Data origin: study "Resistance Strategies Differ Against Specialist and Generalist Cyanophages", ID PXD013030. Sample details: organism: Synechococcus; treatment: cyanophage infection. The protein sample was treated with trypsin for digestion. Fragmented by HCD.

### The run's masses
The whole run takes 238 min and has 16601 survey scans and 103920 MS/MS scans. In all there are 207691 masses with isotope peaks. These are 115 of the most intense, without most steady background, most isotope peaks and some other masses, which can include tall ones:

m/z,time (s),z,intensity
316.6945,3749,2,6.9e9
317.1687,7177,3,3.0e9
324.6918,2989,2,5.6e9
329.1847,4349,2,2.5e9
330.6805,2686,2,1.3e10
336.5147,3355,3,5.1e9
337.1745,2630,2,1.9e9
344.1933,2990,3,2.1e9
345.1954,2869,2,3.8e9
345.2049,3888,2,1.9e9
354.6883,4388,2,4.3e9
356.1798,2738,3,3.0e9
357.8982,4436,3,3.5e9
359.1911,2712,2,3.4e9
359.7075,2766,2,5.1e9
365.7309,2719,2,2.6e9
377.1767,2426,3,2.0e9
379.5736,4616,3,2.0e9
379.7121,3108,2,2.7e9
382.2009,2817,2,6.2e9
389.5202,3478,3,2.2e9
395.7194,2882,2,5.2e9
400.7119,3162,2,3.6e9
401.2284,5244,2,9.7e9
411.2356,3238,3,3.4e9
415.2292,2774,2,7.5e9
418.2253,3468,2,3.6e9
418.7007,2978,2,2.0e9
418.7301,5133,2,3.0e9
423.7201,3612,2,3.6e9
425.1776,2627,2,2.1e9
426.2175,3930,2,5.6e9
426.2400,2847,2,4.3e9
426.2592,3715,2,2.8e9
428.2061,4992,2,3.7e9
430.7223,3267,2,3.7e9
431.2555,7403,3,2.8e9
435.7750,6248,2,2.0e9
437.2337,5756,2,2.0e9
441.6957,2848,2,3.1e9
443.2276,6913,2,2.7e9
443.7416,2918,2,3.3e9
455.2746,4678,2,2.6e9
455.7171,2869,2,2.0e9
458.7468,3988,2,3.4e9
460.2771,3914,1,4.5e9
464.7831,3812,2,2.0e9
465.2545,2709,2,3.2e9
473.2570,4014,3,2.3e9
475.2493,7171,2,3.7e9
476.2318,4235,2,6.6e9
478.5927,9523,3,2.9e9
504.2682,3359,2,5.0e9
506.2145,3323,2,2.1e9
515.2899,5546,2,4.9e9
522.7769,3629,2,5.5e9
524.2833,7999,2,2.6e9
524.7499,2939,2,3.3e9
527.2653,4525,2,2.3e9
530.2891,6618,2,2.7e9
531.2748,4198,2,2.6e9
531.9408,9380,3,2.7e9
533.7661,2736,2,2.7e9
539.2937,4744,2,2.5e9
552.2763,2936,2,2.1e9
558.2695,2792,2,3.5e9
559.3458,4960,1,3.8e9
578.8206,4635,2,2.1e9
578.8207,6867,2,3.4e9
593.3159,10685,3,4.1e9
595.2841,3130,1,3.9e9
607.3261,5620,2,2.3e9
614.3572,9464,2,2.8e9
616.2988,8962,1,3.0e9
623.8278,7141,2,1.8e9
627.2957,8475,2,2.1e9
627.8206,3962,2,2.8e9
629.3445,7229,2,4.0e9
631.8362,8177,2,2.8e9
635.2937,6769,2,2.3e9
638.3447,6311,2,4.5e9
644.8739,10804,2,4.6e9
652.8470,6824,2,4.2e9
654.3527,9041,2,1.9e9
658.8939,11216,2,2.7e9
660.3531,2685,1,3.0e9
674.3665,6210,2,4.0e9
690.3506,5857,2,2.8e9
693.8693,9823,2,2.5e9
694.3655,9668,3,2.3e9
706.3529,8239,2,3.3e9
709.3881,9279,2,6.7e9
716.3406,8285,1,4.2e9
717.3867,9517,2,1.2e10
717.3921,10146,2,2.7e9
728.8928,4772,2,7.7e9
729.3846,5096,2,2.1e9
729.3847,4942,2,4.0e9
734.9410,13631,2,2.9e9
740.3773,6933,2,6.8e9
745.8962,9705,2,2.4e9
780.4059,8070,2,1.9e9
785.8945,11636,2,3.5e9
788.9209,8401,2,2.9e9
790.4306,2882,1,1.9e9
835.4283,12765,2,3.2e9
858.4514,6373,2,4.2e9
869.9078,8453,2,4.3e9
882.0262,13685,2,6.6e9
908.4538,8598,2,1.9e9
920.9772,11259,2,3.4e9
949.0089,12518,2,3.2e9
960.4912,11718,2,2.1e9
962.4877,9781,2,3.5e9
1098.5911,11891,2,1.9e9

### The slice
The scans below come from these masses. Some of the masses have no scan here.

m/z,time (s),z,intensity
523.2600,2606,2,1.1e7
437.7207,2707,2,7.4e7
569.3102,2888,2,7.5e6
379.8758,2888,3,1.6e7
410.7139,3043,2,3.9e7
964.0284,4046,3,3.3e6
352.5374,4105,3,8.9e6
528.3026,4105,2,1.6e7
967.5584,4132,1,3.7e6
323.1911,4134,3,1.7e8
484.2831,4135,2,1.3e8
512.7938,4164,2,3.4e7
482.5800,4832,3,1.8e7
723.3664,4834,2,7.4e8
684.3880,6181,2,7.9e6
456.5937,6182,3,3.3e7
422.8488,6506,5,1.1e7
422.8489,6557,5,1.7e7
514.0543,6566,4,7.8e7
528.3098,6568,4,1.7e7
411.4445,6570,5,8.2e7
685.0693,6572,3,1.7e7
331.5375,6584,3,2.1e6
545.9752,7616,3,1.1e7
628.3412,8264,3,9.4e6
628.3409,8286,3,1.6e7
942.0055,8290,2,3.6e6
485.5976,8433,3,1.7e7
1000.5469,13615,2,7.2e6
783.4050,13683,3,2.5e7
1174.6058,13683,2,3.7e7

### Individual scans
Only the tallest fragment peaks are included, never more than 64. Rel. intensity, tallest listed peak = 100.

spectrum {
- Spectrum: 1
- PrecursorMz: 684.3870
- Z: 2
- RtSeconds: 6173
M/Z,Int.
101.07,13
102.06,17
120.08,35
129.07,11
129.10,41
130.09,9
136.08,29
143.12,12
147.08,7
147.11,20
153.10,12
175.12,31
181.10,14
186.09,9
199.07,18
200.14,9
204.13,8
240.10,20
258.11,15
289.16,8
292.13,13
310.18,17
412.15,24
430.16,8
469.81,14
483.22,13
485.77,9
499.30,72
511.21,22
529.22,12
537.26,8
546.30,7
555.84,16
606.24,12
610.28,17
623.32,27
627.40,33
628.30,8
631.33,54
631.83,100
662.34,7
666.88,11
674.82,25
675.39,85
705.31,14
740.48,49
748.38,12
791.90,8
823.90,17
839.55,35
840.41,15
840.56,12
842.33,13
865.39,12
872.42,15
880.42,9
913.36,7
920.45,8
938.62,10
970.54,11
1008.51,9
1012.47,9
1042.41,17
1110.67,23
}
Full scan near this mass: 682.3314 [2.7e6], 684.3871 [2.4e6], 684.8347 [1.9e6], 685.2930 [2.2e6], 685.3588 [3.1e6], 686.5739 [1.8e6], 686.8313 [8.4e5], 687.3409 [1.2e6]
Leading candidate: EQGDVVLKPLGGR
How sure: 0.99
Interpreted peaks:
immonium Q	101.07
a1	102.06
y1	175.12
internal-QG	186.09
b2-H2O	240.10
b2	258.11
y3	289.16
b4-H2O	412.15
b4	430.16
y9(2+)	469.81
y5	499.30
b5-H2O	511.21
b5	529.22
y11(2+)	555.84
b6-H2O	610.28
y6	627.40
precursor-H2O(2+)	675.39
y7	740.48
y8	839.55
y9	938.62
y11	1110.67

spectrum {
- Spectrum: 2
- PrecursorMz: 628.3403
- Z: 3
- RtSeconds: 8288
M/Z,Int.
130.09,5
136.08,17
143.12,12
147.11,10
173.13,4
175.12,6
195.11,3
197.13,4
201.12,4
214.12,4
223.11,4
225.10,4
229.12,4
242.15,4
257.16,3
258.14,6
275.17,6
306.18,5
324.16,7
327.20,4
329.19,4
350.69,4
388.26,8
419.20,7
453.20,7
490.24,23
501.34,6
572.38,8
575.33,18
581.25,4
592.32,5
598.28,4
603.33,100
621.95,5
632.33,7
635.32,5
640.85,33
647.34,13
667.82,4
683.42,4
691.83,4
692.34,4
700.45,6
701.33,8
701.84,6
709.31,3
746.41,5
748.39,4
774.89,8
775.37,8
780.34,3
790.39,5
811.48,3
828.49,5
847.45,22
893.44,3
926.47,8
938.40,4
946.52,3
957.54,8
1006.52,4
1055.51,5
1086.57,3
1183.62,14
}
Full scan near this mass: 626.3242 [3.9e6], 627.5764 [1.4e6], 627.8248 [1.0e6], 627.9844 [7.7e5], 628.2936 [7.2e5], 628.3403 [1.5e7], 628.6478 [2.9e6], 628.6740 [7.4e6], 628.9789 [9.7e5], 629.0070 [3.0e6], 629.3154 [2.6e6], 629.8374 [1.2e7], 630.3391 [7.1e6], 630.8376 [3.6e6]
Leading candidate: RFDALPPEEQQALLQK
How sure: 0.99
Interpreted peaks:
y1-NH3	130.09
y1	147.11
internal-PP	195.11
internal-LQ	242.15
y2-H2O	257.16
y2-NH3	258.14
y2	275.17
internal-PPE	324.16
b6(2+)	350.69
y3	388.26
b3	419.20
internal-PPEE	453.20
b4	490.24
y4	501.34
y5	572.38
a5	575.33
internal-PPEEQ	581.25
y10(2+)	592.32
b5	603.33
y11-NH3(2+)	632.33
y11(2+)	640.85
b12(2+)	691.83
b12(2+) isotope	692.34
internal-PPEEQQ	709.31
y7-NH3	811.48
y7	828.49
b8	926.47
y8	957.54
b9	1055.51
y9	1086.57
y10	1183.62

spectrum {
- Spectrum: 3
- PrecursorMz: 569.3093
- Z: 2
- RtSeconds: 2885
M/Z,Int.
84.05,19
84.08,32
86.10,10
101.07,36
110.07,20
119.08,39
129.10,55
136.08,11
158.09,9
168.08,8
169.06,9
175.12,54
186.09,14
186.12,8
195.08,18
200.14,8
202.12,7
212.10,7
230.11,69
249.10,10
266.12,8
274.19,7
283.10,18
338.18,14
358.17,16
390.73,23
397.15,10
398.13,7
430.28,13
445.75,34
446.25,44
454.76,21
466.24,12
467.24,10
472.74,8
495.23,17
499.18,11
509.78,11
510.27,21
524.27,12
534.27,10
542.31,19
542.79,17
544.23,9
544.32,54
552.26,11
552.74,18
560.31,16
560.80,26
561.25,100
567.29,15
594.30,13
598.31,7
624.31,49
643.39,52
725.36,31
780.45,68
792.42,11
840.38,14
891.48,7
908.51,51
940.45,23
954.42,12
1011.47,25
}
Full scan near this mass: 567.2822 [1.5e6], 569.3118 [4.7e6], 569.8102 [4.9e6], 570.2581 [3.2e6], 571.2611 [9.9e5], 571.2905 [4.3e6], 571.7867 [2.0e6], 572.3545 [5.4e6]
Leading candidate: TQQHVNGVVR
How sure: 0.99
Interpreted peaks:
immonium Q-NH3	84.05
immonium Q	101.07
immonium H	110.07
y1-NH3	158.09
y1	175.12
a2	202.12
b2-H2O	212.10
b2	230.11
internal-QH	266.12
y2	274.19
b3	358.17
y7(2+)	390.73
y4	430.28
y8-NH3(2+)	446.25
y8(2+)	454.76
a4	467.24
b4	495.23
y9-NH3(2+)	510.27
y5	544.32
precursor-H2O(2+)	560.31
b5	594.30
y6	643.39
y7	780.45
y8-NH3	891.48
y8	908.51
Probable co-eluting peptide: QGNDTGTQYR (2+), giving b2 186.09, y2 338.18, y3 466.24, y4 567.29, y5 624.31, y6 725.36, y7 840.38, y8 954.42

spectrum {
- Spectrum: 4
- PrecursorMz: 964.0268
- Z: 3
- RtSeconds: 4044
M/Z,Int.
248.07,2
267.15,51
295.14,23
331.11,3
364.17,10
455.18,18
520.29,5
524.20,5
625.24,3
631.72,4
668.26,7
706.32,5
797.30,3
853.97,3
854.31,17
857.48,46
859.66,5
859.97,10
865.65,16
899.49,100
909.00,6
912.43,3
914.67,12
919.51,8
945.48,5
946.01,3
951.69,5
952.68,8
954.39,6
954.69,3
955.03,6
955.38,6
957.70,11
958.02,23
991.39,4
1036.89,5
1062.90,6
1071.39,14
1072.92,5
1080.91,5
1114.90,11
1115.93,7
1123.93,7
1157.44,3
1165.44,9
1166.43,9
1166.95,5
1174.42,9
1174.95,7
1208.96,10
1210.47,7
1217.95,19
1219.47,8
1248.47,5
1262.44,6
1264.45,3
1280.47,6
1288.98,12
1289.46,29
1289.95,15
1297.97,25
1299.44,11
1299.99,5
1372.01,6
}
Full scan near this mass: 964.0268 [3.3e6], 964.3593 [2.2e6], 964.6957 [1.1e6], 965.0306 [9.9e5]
Leading candidate: unassigned

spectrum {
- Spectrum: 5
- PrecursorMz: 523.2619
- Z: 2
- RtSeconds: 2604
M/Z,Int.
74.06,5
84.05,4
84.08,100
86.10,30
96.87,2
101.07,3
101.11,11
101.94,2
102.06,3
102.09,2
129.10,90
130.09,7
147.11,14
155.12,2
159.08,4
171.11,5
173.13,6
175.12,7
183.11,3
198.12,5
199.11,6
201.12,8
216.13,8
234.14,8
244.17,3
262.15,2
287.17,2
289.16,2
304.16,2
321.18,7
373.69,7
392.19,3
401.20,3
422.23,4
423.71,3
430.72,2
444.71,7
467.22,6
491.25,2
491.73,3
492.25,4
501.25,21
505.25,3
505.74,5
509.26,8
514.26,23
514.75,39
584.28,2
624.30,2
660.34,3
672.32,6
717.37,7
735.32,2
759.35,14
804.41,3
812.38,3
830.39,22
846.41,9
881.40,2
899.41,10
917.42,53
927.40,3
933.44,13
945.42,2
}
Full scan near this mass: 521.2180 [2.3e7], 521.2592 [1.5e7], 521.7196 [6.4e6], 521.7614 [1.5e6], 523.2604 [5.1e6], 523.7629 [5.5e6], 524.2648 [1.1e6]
Leading candidate: KSASYSTSSK
How sure: 0.99
Interpreted peaks:
immonium T	74.06
immonium K-NH3	84.08
a1	101.11
y1-H2O	129.10
y1-NH3	130.09
y1	147.11
b2-H2O	198.12
b2-NH3	199.11
b2	216.13
y2	234.14
b3	287.17
y3	321.18
y4	422.23
y5	509.26
precursor-H2O(2+)	514.26
precursor-NH3(2+)	514.75
b6	624.30
y6	672.32
y7	759.35
b8	812.38
y8	830.39
b9-H2O	881.40
b9	899.41
y9	917.42

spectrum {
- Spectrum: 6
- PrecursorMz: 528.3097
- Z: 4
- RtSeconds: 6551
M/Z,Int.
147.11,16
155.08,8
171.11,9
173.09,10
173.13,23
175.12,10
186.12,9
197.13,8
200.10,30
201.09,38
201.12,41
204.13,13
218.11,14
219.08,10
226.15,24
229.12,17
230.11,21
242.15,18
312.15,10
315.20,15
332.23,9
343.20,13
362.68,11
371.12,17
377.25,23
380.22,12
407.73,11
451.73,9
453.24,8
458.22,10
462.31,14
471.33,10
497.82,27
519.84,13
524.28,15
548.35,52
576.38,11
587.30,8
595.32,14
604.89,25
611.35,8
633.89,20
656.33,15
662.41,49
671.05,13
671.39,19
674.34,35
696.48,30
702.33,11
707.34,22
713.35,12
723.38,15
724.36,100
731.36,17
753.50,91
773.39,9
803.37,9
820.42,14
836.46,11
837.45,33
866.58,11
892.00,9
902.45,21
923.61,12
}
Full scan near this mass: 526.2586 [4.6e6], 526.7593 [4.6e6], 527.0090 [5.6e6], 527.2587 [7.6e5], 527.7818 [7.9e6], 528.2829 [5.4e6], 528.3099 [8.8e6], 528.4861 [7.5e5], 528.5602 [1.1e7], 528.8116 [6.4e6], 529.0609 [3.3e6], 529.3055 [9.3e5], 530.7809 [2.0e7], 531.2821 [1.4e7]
Leading candidate: VTKEESIDLTAGIPK(cam)PVKK
How sure: 0.50
Other possibilities: VTKEESIDLTAGIPKPVK(cam)K, probability 0.20; VTKEESIDLTAGIPKPVKK(cam), probability 0.05; another sequence or form, probability 0.25
Positional isomers that this scan does not fully resolve.
Interpreted peaks (best match):
y1	147.11
a2	173.13
b2	201.12
internal-TAG	230.11
internal-AGI	242.15
internal-LTAG	343.20
y6(2+)	377.25
b8(2+)	451.73
y8(2+)	462.31
y4	471.33
y9(2+)	497.82
y10(2+)	548.35
b5	587.30
y11(2+)	604.89
b6-H2O	656.33
y12(2+)	662.41
y18(3+)	671.05
y18(3+) isotope	671.39
b6	674.34
y6	753.50
y7	866.58
b8	902.45
y8	923.61

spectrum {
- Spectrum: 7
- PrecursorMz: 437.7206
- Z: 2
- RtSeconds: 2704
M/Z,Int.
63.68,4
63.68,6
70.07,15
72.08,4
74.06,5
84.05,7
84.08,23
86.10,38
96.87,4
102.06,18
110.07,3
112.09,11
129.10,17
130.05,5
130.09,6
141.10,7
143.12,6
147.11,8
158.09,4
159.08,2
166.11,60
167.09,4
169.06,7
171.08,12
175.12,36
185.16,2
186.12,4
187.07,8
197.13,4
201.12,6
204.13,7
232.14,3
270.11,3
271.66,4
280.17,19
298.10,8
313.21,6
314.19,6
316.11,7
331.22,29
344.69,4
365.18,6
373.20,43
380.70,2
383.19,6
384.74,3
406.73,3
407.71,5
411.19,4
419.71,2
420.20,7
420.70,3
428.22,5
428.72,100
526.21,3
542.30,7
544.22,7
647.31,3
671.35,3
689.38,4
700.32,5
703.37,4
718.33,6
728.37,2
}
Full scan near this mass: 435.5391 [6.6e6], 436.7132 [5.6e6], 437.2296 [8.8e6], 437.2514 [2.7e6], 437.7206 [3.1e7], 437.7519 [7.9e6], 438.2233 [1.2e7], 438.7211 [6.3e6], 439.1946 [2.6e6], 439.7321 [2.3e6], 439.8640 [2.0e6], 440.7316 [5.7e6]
Leading candidate: EGEIDRR
How sure: 0.90
Interpreted peaks:
immonium E-H2O	84.05
immonium L/I	86.10
a1	102.06
immonium R-NH3	112.09
y1-NH3	158.09
a2	159.08
b2-H2O	169.06
y1	175.12
b2	187.07
y4-NH3(2+)	271.66
y4(2+)	280.17
b3-H2O	298.10
y2-H2O	313.21
y2-NH3	314.19
b3	316.11
y2	331.22
y5(2+)	344.69
y6(2+)	373.20
precursor-H2O(2+)	428.72
b5-H2O	526.21
y4-NH3	542.30
b5	544.22
y5-NH3	671.35
b6	700.32
y6-NH3	728.37

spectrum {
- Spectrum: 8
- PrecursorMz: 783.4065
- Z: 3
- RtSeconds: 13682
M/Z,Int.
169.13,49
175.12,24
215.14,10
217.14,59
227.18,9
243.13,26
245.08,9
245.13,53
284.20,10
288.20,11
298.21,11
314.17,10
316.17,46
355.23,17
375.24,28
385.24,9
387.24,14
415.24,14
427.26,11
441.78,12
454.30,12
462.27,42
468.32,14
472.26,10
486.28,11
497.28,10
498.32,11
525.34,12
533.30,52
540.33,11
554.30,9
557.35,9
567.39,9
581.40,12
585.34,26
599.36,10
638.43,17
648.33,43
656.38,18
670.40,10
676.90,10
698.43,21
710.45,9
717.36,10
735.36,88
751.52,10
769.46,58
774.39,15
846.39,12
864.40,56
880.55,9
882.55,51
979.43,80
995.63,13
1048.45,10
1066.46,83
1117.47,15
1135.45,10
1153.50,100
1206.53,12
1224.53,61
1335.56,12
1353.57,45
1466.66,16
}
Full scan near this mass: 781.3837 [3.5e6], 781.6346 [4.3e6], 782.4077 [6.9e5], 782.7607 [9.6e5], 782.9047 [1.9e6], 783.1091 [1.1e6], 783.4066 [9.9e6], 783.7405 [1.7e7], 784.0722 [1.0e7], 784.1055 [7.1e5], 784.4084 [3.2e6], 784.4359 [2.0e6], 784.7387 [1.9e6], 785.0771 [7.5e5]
Leading candidate: LMAVGLLALLEASSDESDASSLR
How sure: 0.99
Interpreted peaks:
y1	175.12
internal-LE-CO	215.14
a2	217.14
internal-LL	227.18
internal-LE	243.13
internal-DE	245.08
b2	245.13
internal-GLL	284.20
y2	288.20
internal-LLA	298.21
internal-LEA	314.17
b3	316.17
internal-GLLA	355.23
y3	375.24
a4	387.24
b4	415.24
internal-ALLE	427.26
y4	462.27
b5	472.26
y5	533.30
a6	557.35
b6	585.34
y6	648.33
b7	698.43
y7-H2O	717.36
y7	735.36
b8	769.46
y8-H2O	846.39
y8	864.40
b9	882.55
y9	979.43
b10	995.63
y10-H2O	1048.45
y10	1066.46
y11	1153.50
y12-H2O	1206.53
y12	1224.53
y13-H2O	1335.56
y13	1353.57
y14	1466.66

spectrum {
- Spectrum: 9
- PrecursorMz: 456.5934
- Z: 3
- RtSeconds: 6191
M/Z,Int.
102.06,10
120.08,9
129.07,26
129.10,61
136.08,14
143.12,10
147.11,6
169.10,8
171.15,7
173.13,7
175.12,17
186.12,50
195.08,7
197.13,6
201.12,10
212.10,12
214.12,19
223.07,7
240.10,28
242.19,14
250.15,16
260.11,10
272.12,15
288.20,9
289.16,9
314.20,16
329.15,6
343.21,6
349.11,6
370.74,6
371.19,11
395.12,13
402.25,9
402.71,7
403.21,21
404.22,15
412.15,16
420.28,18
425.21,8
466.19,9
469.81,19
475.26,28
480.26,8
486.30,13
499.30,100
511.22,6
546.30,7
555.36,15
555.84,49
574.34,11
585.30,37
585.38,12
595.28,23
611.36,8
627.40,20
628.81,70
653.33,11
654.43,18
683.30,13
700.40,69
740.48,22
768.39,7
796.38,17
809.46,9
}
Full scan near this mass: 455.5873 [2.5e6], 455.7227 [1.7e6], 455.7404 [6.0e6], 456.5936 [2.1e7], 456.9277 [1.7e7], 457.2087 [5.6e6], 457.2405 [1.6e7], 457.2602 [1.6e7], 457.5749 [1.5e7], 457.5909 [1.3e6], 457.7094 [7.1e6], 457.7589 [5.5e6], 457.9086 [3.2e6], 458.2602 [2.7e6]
Same neutral mass as scan 1, at another charge and at about the same time. The peaks in common include scan 1's y1, y3, y5, y6, y7, y9(2+) and y11(2+).
Leading candidate: EQGDVVLKPLGGR
How sure: 0.99
Interpreted peaks:
a1	102.06
y1	175.12
b2-H2O	240.10
y5(2+)	250.15
internal-GDV	272.12
y3	289.16
y6(2+)	314.20
y7(2+)	370.74
internal-GDVV	371.19
y4	402.25
b4-H2O	412.15
y8(2+)	420.28
y9(2+)	469.81
y5	499.30
b5-H2O	511.22
y11(2+)	555.84
y12-NH3(2+)	611.36
y6	627.40
y7	740.48

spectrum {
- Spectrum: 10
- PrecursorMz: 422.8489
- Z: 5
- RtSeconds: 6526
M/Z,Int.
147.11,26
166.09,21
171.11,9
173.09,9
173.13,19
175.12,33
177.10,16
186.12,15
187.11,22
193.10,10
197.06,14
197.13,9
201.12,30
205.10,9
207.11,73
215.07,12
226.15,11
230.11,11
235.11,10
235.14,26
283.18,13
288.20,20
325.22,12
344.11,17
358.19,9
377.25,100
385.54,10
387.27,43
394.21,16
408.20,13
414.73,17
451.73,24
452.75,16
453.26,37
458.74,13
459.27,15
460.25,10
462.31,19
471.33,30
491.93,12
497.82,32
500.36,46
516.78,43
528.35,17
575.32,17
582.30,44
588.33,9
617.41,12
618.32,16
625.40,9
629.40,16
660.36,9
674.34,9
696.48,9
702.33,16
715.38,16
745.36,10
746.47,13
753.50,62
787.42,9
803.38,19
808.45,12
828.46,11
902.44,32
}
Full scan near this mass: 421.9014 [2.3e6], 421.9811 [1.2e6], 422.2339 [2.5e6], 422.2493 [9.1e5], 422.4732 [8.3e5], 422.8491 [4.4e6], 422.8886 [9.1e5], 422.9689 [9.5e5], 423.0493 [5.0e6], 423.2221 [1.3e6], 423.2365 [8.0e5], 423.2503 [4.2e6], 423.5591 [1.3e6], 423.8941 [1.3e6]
Leading candidate: VTKEESIDLTAGIPK(cam)PVKK
How sure: 0.40
Other possibilities: VTKEESIDLTAGIPKPVK(cam)K, probability 0.30; another sequence or form, probability 0.30
Positional isomers that this scan does not fully resolve.
Interpreted peaks (best match):
y1	147.11
a2	173.13
b2	201.12
internal-TAG	230.11
internal-PVK	325.22
y6(2+)	377.25
b7(2+)	394.21
b8(2+)	451.73
y8(2+)	462.31
y4	471.33
y9(2+)	497.82
b6	674.34
y6	753.50
b7	787.42
b8	902.44

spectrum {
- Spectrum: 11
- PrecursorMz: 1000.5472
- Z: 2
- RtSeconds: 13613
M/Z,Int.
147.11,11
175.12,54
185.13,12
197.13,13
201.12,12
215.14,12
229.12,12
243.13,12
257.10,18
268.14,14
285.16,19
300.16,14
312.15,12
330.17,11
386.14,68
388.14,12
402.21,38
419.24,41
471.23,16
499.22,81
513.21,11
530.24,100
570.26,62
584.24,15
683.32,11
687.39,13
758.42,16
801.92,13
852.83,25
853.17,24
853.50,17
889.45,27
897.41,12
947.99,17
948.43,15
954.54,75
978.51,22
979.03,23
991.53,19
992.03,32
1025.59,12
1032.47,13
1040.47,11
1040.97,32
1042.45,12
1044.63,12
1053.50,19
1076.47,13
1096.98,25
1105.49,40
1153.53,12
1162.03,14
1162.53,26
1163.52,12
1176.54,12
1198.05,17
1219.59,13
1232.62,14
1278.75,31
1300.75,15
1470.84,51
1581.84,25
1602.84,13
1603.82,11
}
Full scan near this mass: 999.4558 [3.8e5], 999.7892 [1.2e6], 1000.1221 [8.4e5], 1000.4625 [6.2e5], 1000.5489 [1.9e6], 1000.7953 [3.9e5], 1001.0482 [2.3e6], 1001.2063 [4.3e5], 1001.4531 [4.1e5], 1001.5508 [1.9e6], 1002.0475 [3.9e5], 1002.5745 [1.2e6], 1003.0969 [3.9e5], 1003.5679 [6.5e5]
Leading candidate: (pyro)-QRFDAVQQGLTALGIPFR
How sure: 0.90
Interpreted peaks:
y1	175.12
b2	268.14
y3-NH3	402.21
y3	419.24
b4-NH3	513.21
b4	530.24
precursor-H2O(2+)	991.53
precursor-NH3(2+)	992.03
y10	1044.63
y12	1300.75
y14	1470.84
b15	1581.84

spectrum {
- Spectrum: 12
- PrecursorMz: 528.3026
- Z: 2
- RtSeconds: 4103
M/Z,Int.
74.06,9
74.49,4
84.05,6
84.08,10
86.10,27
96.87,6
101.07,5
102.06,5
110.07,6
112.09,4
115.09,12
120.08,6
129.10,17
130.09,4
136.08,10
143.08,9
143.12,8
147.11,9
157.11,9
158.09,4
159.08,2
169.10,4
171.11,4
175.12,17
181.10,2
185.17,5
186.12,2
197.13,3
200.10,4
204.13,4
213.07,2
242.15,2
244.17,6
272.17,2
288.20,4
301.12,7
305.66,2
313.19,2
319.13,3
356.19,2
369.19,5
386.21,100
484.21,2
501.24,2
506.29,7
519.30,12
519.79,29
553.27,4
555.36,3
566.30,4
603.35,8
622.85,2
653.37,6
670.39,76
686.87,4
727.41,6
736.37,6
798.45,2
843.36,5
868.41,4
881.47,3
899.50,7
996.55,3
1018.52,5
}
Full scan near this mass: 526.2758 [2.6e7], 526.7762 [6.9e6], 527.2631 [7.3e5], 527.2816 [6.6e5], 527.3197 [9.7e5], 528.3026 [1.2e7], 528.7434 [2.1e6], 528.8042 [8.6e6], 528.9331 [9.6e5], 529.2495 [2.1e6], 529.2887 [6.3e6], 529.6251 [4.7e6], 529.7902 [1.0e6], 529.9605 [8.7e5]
Leading candidate: RTLLADGPGR
How sure: 0.99
Interpreted peaks:
immonium T	74.06
immonium L/I	86.10
immonium R-NH3	112.09
y1-H2O	157.11
y1-NH3	158.09
y1	175.12
y4-NH3	369.19
y4	386.21
y5-NH3	484.21
y5	501.24
precursor-H2O(2+)	519.30
precursor-NH3(2+)	519.79
b5	555.36
b6	670.39
b7	727.41
y8	798.45
y9	899.50

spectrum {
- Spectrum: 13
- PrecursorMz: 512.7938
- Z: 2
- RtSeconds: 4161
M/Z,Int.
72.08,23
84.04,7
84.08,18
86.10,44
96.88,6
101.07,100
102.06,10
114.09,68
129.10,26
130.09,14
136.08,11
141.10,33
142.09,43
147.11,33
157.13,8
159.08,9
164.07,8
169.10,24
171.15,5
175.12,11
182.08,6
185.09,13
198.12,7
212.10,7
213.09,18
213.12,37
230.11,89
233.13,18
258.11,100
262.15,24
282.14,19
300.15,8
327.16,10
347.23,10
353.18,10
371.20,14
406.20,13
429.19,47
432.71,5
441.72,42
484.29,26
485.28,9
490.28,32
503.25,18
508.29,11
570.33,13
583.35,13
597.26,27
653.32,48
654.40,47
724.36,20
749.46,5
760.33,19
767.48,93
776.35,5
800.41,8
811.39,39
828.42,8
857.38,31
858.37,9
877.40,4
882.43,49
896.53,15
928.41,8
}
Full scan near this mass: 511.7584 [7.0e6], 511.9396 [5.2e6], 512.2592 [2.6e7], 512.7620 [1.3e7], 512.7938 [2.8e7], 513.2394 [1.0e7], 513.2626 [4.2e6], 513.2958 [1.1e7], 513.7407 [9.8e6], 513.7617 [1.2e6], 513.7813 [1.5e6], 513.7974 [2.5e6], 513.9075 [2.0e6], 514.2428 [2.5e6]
Leading candidate: (cam)-AEIAVHSLK
How sure: 0.70
Other possibilities: AE(cam)IAVHSLK, probability 0.10; another sequence or form, probability 0.20
Positional isomers that this scan does not fully resolve.
Interpreted peaks (best match):
immonium V	72.08
immonium E-H2O	84.04
immonium K-NH3	84.08
immonium L/I	86.10
a1	101.07
immonium E	102.06
y1-H2O	129.10
y1-NH3	130.09
y1	147.11
a2	230.11
b2	258.11
y3	347.23
b3-H2O	353.18
b3	371.20
y4	484.29
y5	583.35
y6	654.40
y7-H2O	749.46
y7	767.48
y8	896.53

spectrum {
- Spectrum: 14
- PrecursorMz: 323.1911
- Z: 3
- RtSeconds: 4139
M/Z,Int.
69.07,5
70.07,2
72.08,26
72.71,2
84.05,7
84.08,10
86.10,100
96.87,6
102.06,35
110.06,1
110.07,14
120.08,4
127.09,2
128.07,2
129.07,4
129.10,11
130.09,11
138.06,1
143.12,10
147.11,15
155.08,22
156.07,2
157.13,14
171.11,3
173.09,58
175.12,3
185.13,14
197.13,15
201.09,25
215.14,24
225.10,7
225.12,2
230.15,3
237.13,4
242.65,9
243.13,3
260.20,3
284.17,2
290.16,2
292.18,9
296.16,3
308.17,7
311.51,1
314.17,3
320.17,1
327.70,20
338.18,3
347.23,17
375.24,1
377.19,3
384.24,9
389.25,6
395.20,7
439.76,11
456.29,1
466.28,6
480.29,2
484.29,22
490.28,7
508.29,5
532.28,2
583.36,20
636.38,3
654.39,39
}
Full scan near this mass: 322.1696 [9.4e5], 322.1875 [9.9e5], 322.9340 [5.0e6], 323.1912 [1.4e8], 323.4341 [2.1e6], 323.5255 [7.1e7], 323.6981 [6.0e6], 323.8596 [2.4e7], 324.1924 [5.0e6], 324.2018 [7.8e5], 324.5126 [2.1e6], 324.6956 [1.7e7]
Leading candidate: AEIAVHSLK
How sure: 0.99
Interpreted peaks:
immonium V	72.08
immonium E-H2O	84.05
immonium K-NH3	84.08
immonium L/I	86.10
immonium E	102.06
immonium H	110.07
y1-H2O	129.10
y1-NH3	130.09
internal-AV-CO	143.12
y1	147.11
internal-IA-CO	157.13
internal-AV	171.11
a2	173.09
internal-IA	185.13
b2	201.09
internal-EI-CO	215.14
internal-HS	225.10
internal-EI-H2O	225.12
internal-VH	237.13
y4(2+)	242.65
internal-EI	243.13
y2	260.20
y5(2+)	292.18
b3-H2O	296.16
internal-AVH	308.17
b3	314.17
internal-HSL-H2O	320.17
y6(2+)	327.70
internal-HSL	338.18
y3	347.23
y7-H2O(2+)	375.24
y7(2+)	384.24
internal-AVHS	395.20
y8-H2O(2+)	439.76
y4-H2O	466.28
y4	484.29
y5	583.36
y6-H2O	636.38
y6	654.39

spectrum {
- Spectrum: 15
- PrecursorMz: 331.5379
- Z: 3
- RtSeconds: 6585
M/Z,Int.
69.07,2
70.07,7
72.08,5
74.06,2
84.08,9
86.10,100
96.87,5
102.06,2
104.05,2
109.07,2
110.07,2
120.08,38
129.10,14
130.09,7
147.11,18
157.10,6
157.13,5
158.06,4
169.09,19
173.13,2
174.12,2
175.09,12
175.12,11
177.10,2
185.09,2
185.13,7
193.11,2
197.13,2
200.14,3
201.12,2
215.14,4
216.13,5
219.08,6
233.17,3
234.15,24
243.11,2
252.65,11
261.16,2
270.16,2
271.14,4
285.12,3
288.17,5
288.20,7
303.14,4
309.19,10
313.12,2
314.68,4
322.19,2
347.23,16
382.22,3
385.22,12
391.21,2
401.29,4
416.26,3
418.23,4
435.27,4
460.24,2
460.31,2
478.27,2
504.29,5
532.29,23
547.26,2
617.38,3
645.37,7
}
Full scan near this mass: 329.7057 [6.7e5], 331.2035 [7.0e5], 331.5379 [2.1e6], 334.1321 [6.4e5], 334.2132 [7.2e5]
Leading candidate: LRDFLISK isolated at M+1
How sure: 0.95
Interpreted peaks:
y1(2+)	74.06
immonium K-NH3	84.08
immonium L/I	86.10
immonium F	120.08
y1-H2O	129.10
y1-NH3	130.09
y1	147.11
internal-IS-CO	173.13
y3(2+)	174.12
b3(2+)	193.11
internal-IS	201.12
y2-H2O	216.13
internal-FL-CO	233.17
y2	234.15
internal-FL	261.16
b5-NH3(2+)	314.68
y3	347.23
b3	385.22
y4	460.31
a4	504.29
b4	532.29
a5	617.38
b5	645.37

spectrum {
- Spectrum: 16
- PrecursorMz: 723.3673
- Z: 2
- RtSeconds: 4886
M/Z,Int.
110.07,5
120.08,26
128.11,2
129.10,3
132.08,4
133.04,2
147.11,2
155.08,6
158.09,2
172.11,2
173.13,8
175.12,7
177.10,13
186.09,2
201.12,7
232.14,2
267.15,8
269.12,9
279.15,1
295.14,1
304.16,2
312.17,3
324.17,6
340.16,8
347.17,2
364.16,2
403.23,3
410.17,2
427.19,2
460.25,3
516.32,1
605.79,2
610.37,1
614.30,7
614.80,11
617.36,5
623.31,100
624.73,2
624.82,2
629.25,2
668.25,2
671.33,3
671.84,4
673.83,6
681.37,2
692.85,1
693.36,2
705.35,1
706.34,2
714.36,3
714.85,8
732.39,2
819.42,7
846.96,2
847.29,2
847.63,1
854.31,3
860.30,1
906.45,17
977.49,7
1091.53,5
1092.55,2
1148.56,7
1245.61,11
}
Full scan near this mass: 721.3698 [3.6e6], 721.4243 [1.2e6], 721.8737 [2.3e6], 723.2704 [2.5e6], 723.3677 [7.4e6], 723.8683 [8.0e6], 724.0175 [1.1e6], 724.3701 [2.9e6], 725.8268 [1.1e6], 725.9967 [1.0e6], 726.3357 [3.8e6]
Leading candidate: VTPGNASSDTIVER
How sure: 0.99
Interpreted peaks:
internal-PG	155.08
y1-NH3	158.09
a2	173.13
y1	175.12
internal-NA	186.09
b2	201.12
internal-PGN	269.12
y2	304.16
internal-PGNA	340.16
y3	403.23
internal-PGNAS	427.19
y4	516.32
y12-H2O(2+)	614.30
y12-NH3(2+)	614.80
y5	617.36
y12(2+)	623.31
y13(2+)	673.83
precursor-H2O(2+)	714.36
precursor-NH3(2+)	714.85
y6	732.39
y7	819.42
y8	906.45
y9	977.49
y10	1091.53
y11	1148.56
y12	1245.61

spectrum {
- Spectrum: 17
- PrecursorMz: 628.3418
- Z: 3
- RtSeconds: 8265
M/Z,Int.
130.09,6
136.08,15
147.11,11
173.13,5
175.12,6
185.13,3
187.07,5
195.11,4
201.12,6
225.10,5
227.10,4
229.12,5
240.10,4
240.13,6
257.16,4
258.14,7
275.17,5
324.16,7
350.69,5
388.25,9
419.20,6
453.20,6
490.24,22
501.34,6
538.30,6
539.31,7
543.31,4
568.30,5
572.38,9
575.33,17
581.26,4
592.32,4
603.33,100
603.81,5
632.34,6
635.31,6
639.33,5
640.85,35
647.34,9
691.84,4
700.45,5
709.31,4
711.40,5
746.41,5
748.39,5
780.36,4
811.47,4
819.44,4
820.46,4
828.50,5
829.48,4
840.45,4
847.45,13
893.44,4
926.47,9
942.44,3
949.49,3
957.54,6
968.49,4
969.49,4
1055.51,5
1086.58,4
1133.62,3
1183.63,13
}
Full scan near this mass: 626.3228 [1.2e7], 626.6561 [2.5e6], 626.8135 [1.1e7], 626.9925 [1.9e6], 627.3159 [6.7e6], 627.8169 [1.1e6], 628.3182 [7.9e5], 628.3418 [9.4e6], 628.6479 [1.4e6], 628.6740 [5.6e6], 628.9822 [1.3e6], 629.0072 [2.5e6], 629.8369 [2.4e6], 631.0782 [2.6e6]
The same precursor as scan 2 and at about the same time. Shared peaks include that scan's y4, y5, y7, y8, y9, y10, y10(2+) and y11(2+).
Leading candidate: RFDALPPEEQQALLQK
How sure: 0.99
Interpreted peaks:
y1-NH3	130.09
y1	147.11
internal-AL	185.13
internal-DA	187.07
internal-PP	195.11
internal-PE	227.10
y2-H2O	257.16
y2-NH3	258.14
y2	275.17
internal-PPE	324.16
b6(2+)	350.69
y3	388.25
b3	419.20
internal-PPEE	453.20
b4	490.24
y4	501.34
y5	572.38
a5	575.33
internal-PPEEQ	581.26
y10(2+)	592.32
b5	603.33
y11-NH3(2+)	632.34
y11(2+)	640.85
b12(2+)	691.84
internal-PPEEQQ	709.31
y7-NH3	811.47
y7	828.50
b8	926.47
y8	957.54
b9	1055.51
y9	1086.58
y10	1183.63

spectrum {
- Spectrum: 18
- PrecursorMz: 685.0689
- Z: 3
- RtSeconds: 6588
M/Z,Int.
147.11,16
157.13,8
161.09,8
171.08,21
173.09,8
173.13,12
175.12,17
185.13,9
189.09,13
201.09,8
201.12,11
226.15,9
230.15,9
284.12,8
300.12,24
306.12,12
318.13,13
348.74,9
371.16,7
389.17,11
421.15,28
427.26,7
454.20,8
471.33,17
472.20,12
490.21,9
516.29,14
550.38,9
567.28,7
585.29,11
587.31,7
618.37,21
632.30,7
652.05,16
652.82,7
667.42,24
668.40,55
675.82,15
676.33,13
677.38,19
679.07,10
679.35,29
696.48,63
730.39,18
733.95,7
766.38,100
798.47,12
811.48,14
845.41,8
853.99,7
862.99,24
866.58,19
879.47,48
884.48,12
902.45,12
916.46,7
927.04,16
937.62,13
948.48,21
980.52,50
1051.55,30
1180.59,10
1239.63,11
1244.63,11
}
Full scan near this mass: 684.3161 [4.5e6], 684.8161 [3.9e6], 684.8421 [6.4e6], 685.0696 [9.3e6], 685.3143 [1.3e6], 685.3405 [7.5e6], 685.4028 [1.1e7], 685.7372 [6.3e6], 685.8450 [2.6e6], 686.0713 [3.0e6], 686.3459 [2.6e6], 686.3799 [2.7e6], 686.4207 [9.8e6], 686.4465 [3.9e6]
Leading candidate: VTKEESIDLTAGIPKPVKK
How sure: 0.99
Interpreted peaks:
y1	147.11
a2	173.13
b2	201.12
y6(2+)	348.74
y4	471.33
b5	587.31
y17(3+)	618.37
y18(3+)	652.05
precursor-H2O(3+)	679.07
y6	696.48
y14(2+)	733.95
y15(2+)	798.47
y16-H2O(2+)	853.99
y16(2+)	862.99
y8	866.58
b8	902.45
y17(2+)	927.04
y9	937.62
b12	1244.63

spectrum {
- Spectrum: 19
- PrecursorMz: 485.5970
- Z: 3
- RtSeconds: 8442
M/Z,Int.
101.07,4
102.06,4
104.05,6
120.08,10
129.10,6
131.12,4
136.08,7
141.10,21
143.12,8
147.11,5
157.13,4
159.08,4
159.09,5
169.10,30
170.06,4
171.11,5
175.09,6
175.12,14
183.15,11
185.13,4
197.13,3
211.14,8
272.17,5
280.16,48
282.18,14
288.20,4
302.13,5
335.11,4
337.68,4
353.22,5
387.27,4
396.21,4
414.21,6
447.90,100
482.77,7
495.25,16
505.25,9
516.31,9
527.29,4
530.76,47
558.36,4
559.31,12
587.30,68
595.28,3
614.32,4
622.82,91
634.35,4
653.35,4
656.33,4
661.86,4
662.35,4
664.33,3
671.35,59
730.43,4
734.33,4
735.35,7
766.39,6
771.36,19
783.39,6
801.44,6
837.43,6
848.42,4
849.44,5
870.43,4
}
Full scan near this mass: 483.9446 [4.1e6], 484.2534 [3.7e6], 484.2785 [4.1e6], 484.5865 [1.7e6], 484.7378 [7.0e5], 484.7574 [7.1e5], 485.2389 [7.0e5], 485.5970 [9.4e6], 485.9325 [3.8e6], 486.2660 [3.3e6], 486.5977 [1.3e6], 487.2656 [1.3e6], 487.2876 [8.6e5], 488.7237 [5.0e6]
Leading candidate: IPALASVEDMRPR
How sure: 0.99
Interpreted peaks:
immonium E	102.06
immonium M	104.05
internal-PA-CO	141.10
internal-AL-CO	157.13
internal-AS	159.08
internal-PA	169.10
y1	175.12
a2	183.15
internal-AL	185.13
b2	211.14
y2	272.17
y4(2+)	280.16
b3	282.18
y5(2+)	337.68
internal-PALA	353.22
y12(3+)	447.90
y8(2+)	495.25
y9(2+)	530.76
y4	559.31
y10(2+)	587.30
y11-NH3(2+)	614.32
y11(2+)	622.82
y5-H2O	656.33
y12-H2O(2+)	662.35
y12(2+)	671.35
Probable co-eluting peptide: RQELEDVAELVR (3+), giving y3 387.27, b3 414.21, y4 516.31, b4 527.29, b6 771.36, b7 870.43

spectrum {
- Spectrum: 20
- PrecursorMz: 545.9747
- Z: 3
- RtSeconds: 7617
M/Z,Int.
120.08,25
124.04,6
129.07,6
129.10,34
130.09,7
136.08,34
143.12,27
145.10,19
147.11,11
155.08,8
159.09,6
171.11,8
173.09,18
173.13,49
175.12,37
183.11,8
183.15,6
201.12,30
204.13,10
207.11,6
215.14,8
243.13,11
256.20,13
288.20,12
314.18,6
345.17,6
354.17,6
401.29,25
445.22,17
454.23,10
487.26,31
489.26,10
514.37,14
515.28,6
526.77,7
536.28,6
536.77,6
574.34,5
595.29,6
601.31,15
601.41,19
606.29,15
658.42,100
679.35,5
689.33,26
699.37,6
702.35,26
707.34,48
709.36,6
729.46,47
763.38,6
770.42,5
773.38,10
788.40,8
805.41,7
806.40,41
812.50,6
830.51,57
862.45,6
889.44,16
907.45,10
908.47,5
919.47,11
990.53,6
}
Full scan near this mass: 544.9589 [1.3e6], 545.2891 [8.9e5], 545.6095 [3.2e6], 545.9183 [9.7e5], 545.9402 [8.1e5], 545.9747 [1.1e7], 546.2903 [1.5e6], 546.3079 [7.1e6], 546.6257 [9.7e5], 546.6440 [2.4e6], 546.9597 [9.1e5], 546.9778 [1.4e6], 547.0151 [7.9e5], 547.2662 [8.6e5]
Leading candidate: KAYGGETVTAGSILIR
How sure: 0.99
Interpreted peaks:
internal-AG	129.07
immonium Y	136.08
internal-TA-CO	145.10
internal-TA-H2O	155.08
internal-TA	173.09
internal-TV-CO	173.13
y1	175.12
b2-NH3	183.11
internal-TV	201.12
y2	288.20
b7-H2O(2+)	345.17
b7(2+)	354.17
y3	401.29
b9-H2O(2+)	445.22
b9(2+)	454.23
y4	514.37
y5	601.41
b6	606.29
y6	658.42
b7-H2O	689.33
b7	707.34
y7	729.46
b8-H2O	788.40
b8	806.40
y8-H2O	812.50
y8	830.51
b9-H2O	889.44
b9	907.45

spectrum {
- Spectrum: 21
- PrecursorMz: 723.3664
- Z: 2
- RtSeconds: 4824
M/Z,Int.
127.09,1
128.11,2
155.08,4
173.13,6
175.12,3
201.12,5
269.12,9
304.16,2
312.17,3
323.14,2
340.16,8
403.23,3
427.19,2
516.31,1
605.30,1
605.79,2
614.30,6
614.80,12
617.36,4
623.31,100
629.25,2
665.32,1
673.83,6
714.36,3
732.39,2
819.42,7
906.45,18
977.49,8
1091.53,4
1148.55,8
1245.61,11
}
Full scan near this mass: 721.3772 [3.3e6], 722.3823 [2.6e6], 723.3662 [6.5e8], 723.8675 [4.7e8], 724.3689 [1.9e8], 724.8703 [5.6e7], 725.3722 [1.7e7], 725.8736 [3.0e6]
Same precursor as scan 16. Recurring here: scan 16's y7, y8, y9, y10, y11, y12, y12(2+) and y13(2+).
Leading candidate: VTPGNASSDTIVER
How sure: 0.99
Interpreted peaks:
internal-PG-CO	127.09
internal-PG	155.08
a2	173.13
y1	175.12
b2	201.12
internal-PGN	269.12
y2	304.16
internal-PGNA	340.16
y3	403.23
internal-PGNAS	427.19
y4	516.31
y12-H2O(2+)	614.30
y12-NH3(2+)	614.80
y5	617.36
y12(2+)	623.31
y13-NH3(2+)	665.32
y13(2+)	673.83
precursor-H2O(2+)	714.36
y6	732.39
y7	819.42
y8	906.45
y9	977.49
y10	1091.53
y11	1148.55
y12	1245.61

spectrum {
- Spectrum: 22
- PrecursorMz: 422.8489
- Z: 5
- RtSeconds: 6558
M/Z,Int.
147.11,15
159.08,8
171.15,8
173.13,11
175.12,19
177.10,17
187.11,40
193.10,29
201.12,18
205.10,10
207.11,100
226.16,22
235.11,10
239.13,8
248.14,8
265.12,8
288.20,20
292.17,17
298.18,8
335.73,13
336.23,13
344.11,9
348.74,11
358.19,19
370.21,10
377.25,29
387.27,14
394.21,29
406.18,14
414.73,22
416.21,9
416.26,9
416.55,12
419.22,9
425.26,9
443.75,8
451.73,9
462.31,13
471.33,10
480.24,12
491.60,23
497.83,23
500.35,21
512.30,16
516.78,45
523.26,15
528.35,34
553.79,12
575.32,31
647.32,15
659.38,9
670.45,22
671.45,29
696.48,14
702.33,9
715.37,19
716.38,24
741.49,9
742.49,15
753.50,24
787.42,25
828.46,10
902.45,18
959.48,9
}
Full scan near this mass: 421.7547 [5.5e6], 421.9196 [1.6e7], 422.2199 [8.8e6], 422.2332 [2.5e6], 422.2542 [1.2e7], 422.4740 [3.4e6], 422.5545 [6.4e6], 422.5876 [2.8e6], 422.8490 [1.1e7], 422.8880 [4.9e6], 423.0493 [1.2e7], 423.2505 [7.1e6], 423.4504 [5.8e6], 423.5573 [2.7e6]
Leading candidate: VTKEESIDLTAGIPKPVK(cam)K
How sure: 0.25
Other possibilities: VTKEESIDLTAGIPK(cam)PVKK, probability 0.15; another sequence or form, probability 0.60
Positional isomers that this scan does not fully resolve.
Interpreted peaks (best match):
y1	147.11
a2	173.13
b2	201.12
y6(2+)	377.25
b7(2+)	394.21
b8(2+)	451.73
y8(2+)	462.31
y9(2+)	497.83
y4	528.35
y6	753.50
b7	787.42
b8	902.45

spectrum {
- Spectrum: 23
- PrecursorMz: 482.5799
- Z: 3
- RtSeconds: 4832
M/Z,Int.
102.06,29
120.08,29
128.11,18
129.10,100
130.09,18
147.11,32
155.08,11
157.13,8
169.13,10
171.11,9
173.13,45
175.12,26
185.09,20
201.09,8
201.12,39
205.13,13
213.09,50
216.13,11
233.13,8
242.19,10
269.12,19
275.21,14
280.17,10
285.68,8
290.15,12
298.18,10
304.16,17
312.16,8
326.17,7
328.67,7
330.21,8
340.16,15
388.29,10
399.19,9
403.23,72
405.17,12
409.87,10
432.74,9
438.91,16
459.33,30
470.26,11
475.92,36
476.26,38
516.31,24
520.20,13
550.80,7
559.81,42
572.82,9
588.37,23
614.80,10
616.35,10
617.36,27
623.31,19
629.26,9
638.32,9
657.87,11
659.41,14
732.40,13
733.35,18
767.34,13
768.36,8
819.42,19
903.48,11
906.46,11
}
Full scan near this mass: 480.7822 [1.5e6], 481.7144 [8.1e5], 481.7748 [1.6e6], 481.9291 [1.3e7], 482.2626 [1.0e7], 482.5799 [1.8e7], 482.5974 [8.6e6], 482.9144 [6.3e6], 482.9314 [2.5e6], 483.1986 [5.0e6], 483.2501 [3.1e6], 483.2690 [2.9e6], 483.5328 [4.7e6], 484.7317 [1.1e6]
The same neutral mass as scan 21, in a different charge state and at about the same time. The peaks in common include scan 21's y1, y2, y3, y4, y5, y7, y8 and y12(2+).
Leading candidate: VTPGNASSDTIVER
How sure: 0.99
Interpreted peaks:
immonium E	102.06
a2	173.13
y1	175.12
b2	201.12
internal-PGN	269.12
b3-H2O	280.17
b3	298.18
y2	304.16
internal-PGNA	340.16
y3	403.23
y4	516.31
y12-NH3(2+)	614.80
y5	617.36
y12(2+)	623.31
y7	819.42
y8	906.46

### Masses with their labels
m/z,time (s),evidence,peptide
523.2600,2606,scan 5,KSASYSTSSK
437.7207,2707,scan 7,EGEIDRR
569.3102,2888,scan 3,TQQHVNGVVR
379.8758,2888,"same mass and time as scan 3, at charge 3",TQQHVNGVVR
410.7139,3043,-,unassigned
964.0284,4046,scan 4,unassigned
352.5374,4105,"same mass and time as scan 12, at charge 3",RTLLADGPGR
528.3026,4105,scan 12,RTLLADGPGR
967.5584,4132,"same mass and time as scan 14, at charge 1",AEIAVHSLK
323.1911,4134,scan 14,AEIAVHSLK
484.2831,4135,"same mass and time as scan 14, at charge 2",AEIAVHSLK
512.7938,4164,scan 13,(cam)-AEIAVHSLK (uncertain)
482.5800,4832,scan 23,VTPGNASSDTIVER
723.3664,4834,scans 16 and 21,VTPGNASSDTIVER
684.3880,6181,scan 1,EQGDVVLKPLGGR
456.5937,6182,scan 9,EQGDVVLKPLGGR
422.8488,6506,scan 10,VTKEESIDLTAGIPK(cam)PVKK (only a guess)
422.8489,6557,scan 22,VTKEESIDLTAGIPKPVK(cam)K (only a guess)
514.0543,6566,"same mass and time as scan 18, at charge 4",VTKEESIDLTAGIPKPVKK
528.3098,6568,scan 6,VTKEESIDLTAGIPK(cam)PVKK (only a guess)
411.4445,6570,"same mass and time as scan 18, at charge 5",VTKEESIDLTAGIPKPVKK
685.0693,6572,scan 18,VTKEESIDLTAGIPKPVKK
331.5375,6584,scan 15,LRDFLISK isolated at M+1
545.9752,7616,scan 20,KAYGGETVTAGSILIR
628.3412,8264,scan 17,RFDALPPEEQQALLQK
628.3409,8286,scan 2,RFDALPPEEQQALLQK
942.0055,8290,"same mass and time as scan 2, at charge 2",RFDALPPEEQQALLQK
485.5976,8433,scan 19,IPALASVEDMRPR
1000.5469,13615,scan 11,(pyro)-QRFDAVQQGLTALGIPFR
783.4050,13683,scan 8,LMAVGLLALLEASSDESDASSLR
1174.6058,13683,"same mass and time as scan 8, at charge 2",LMAVGLLALLEASSDESDASSLR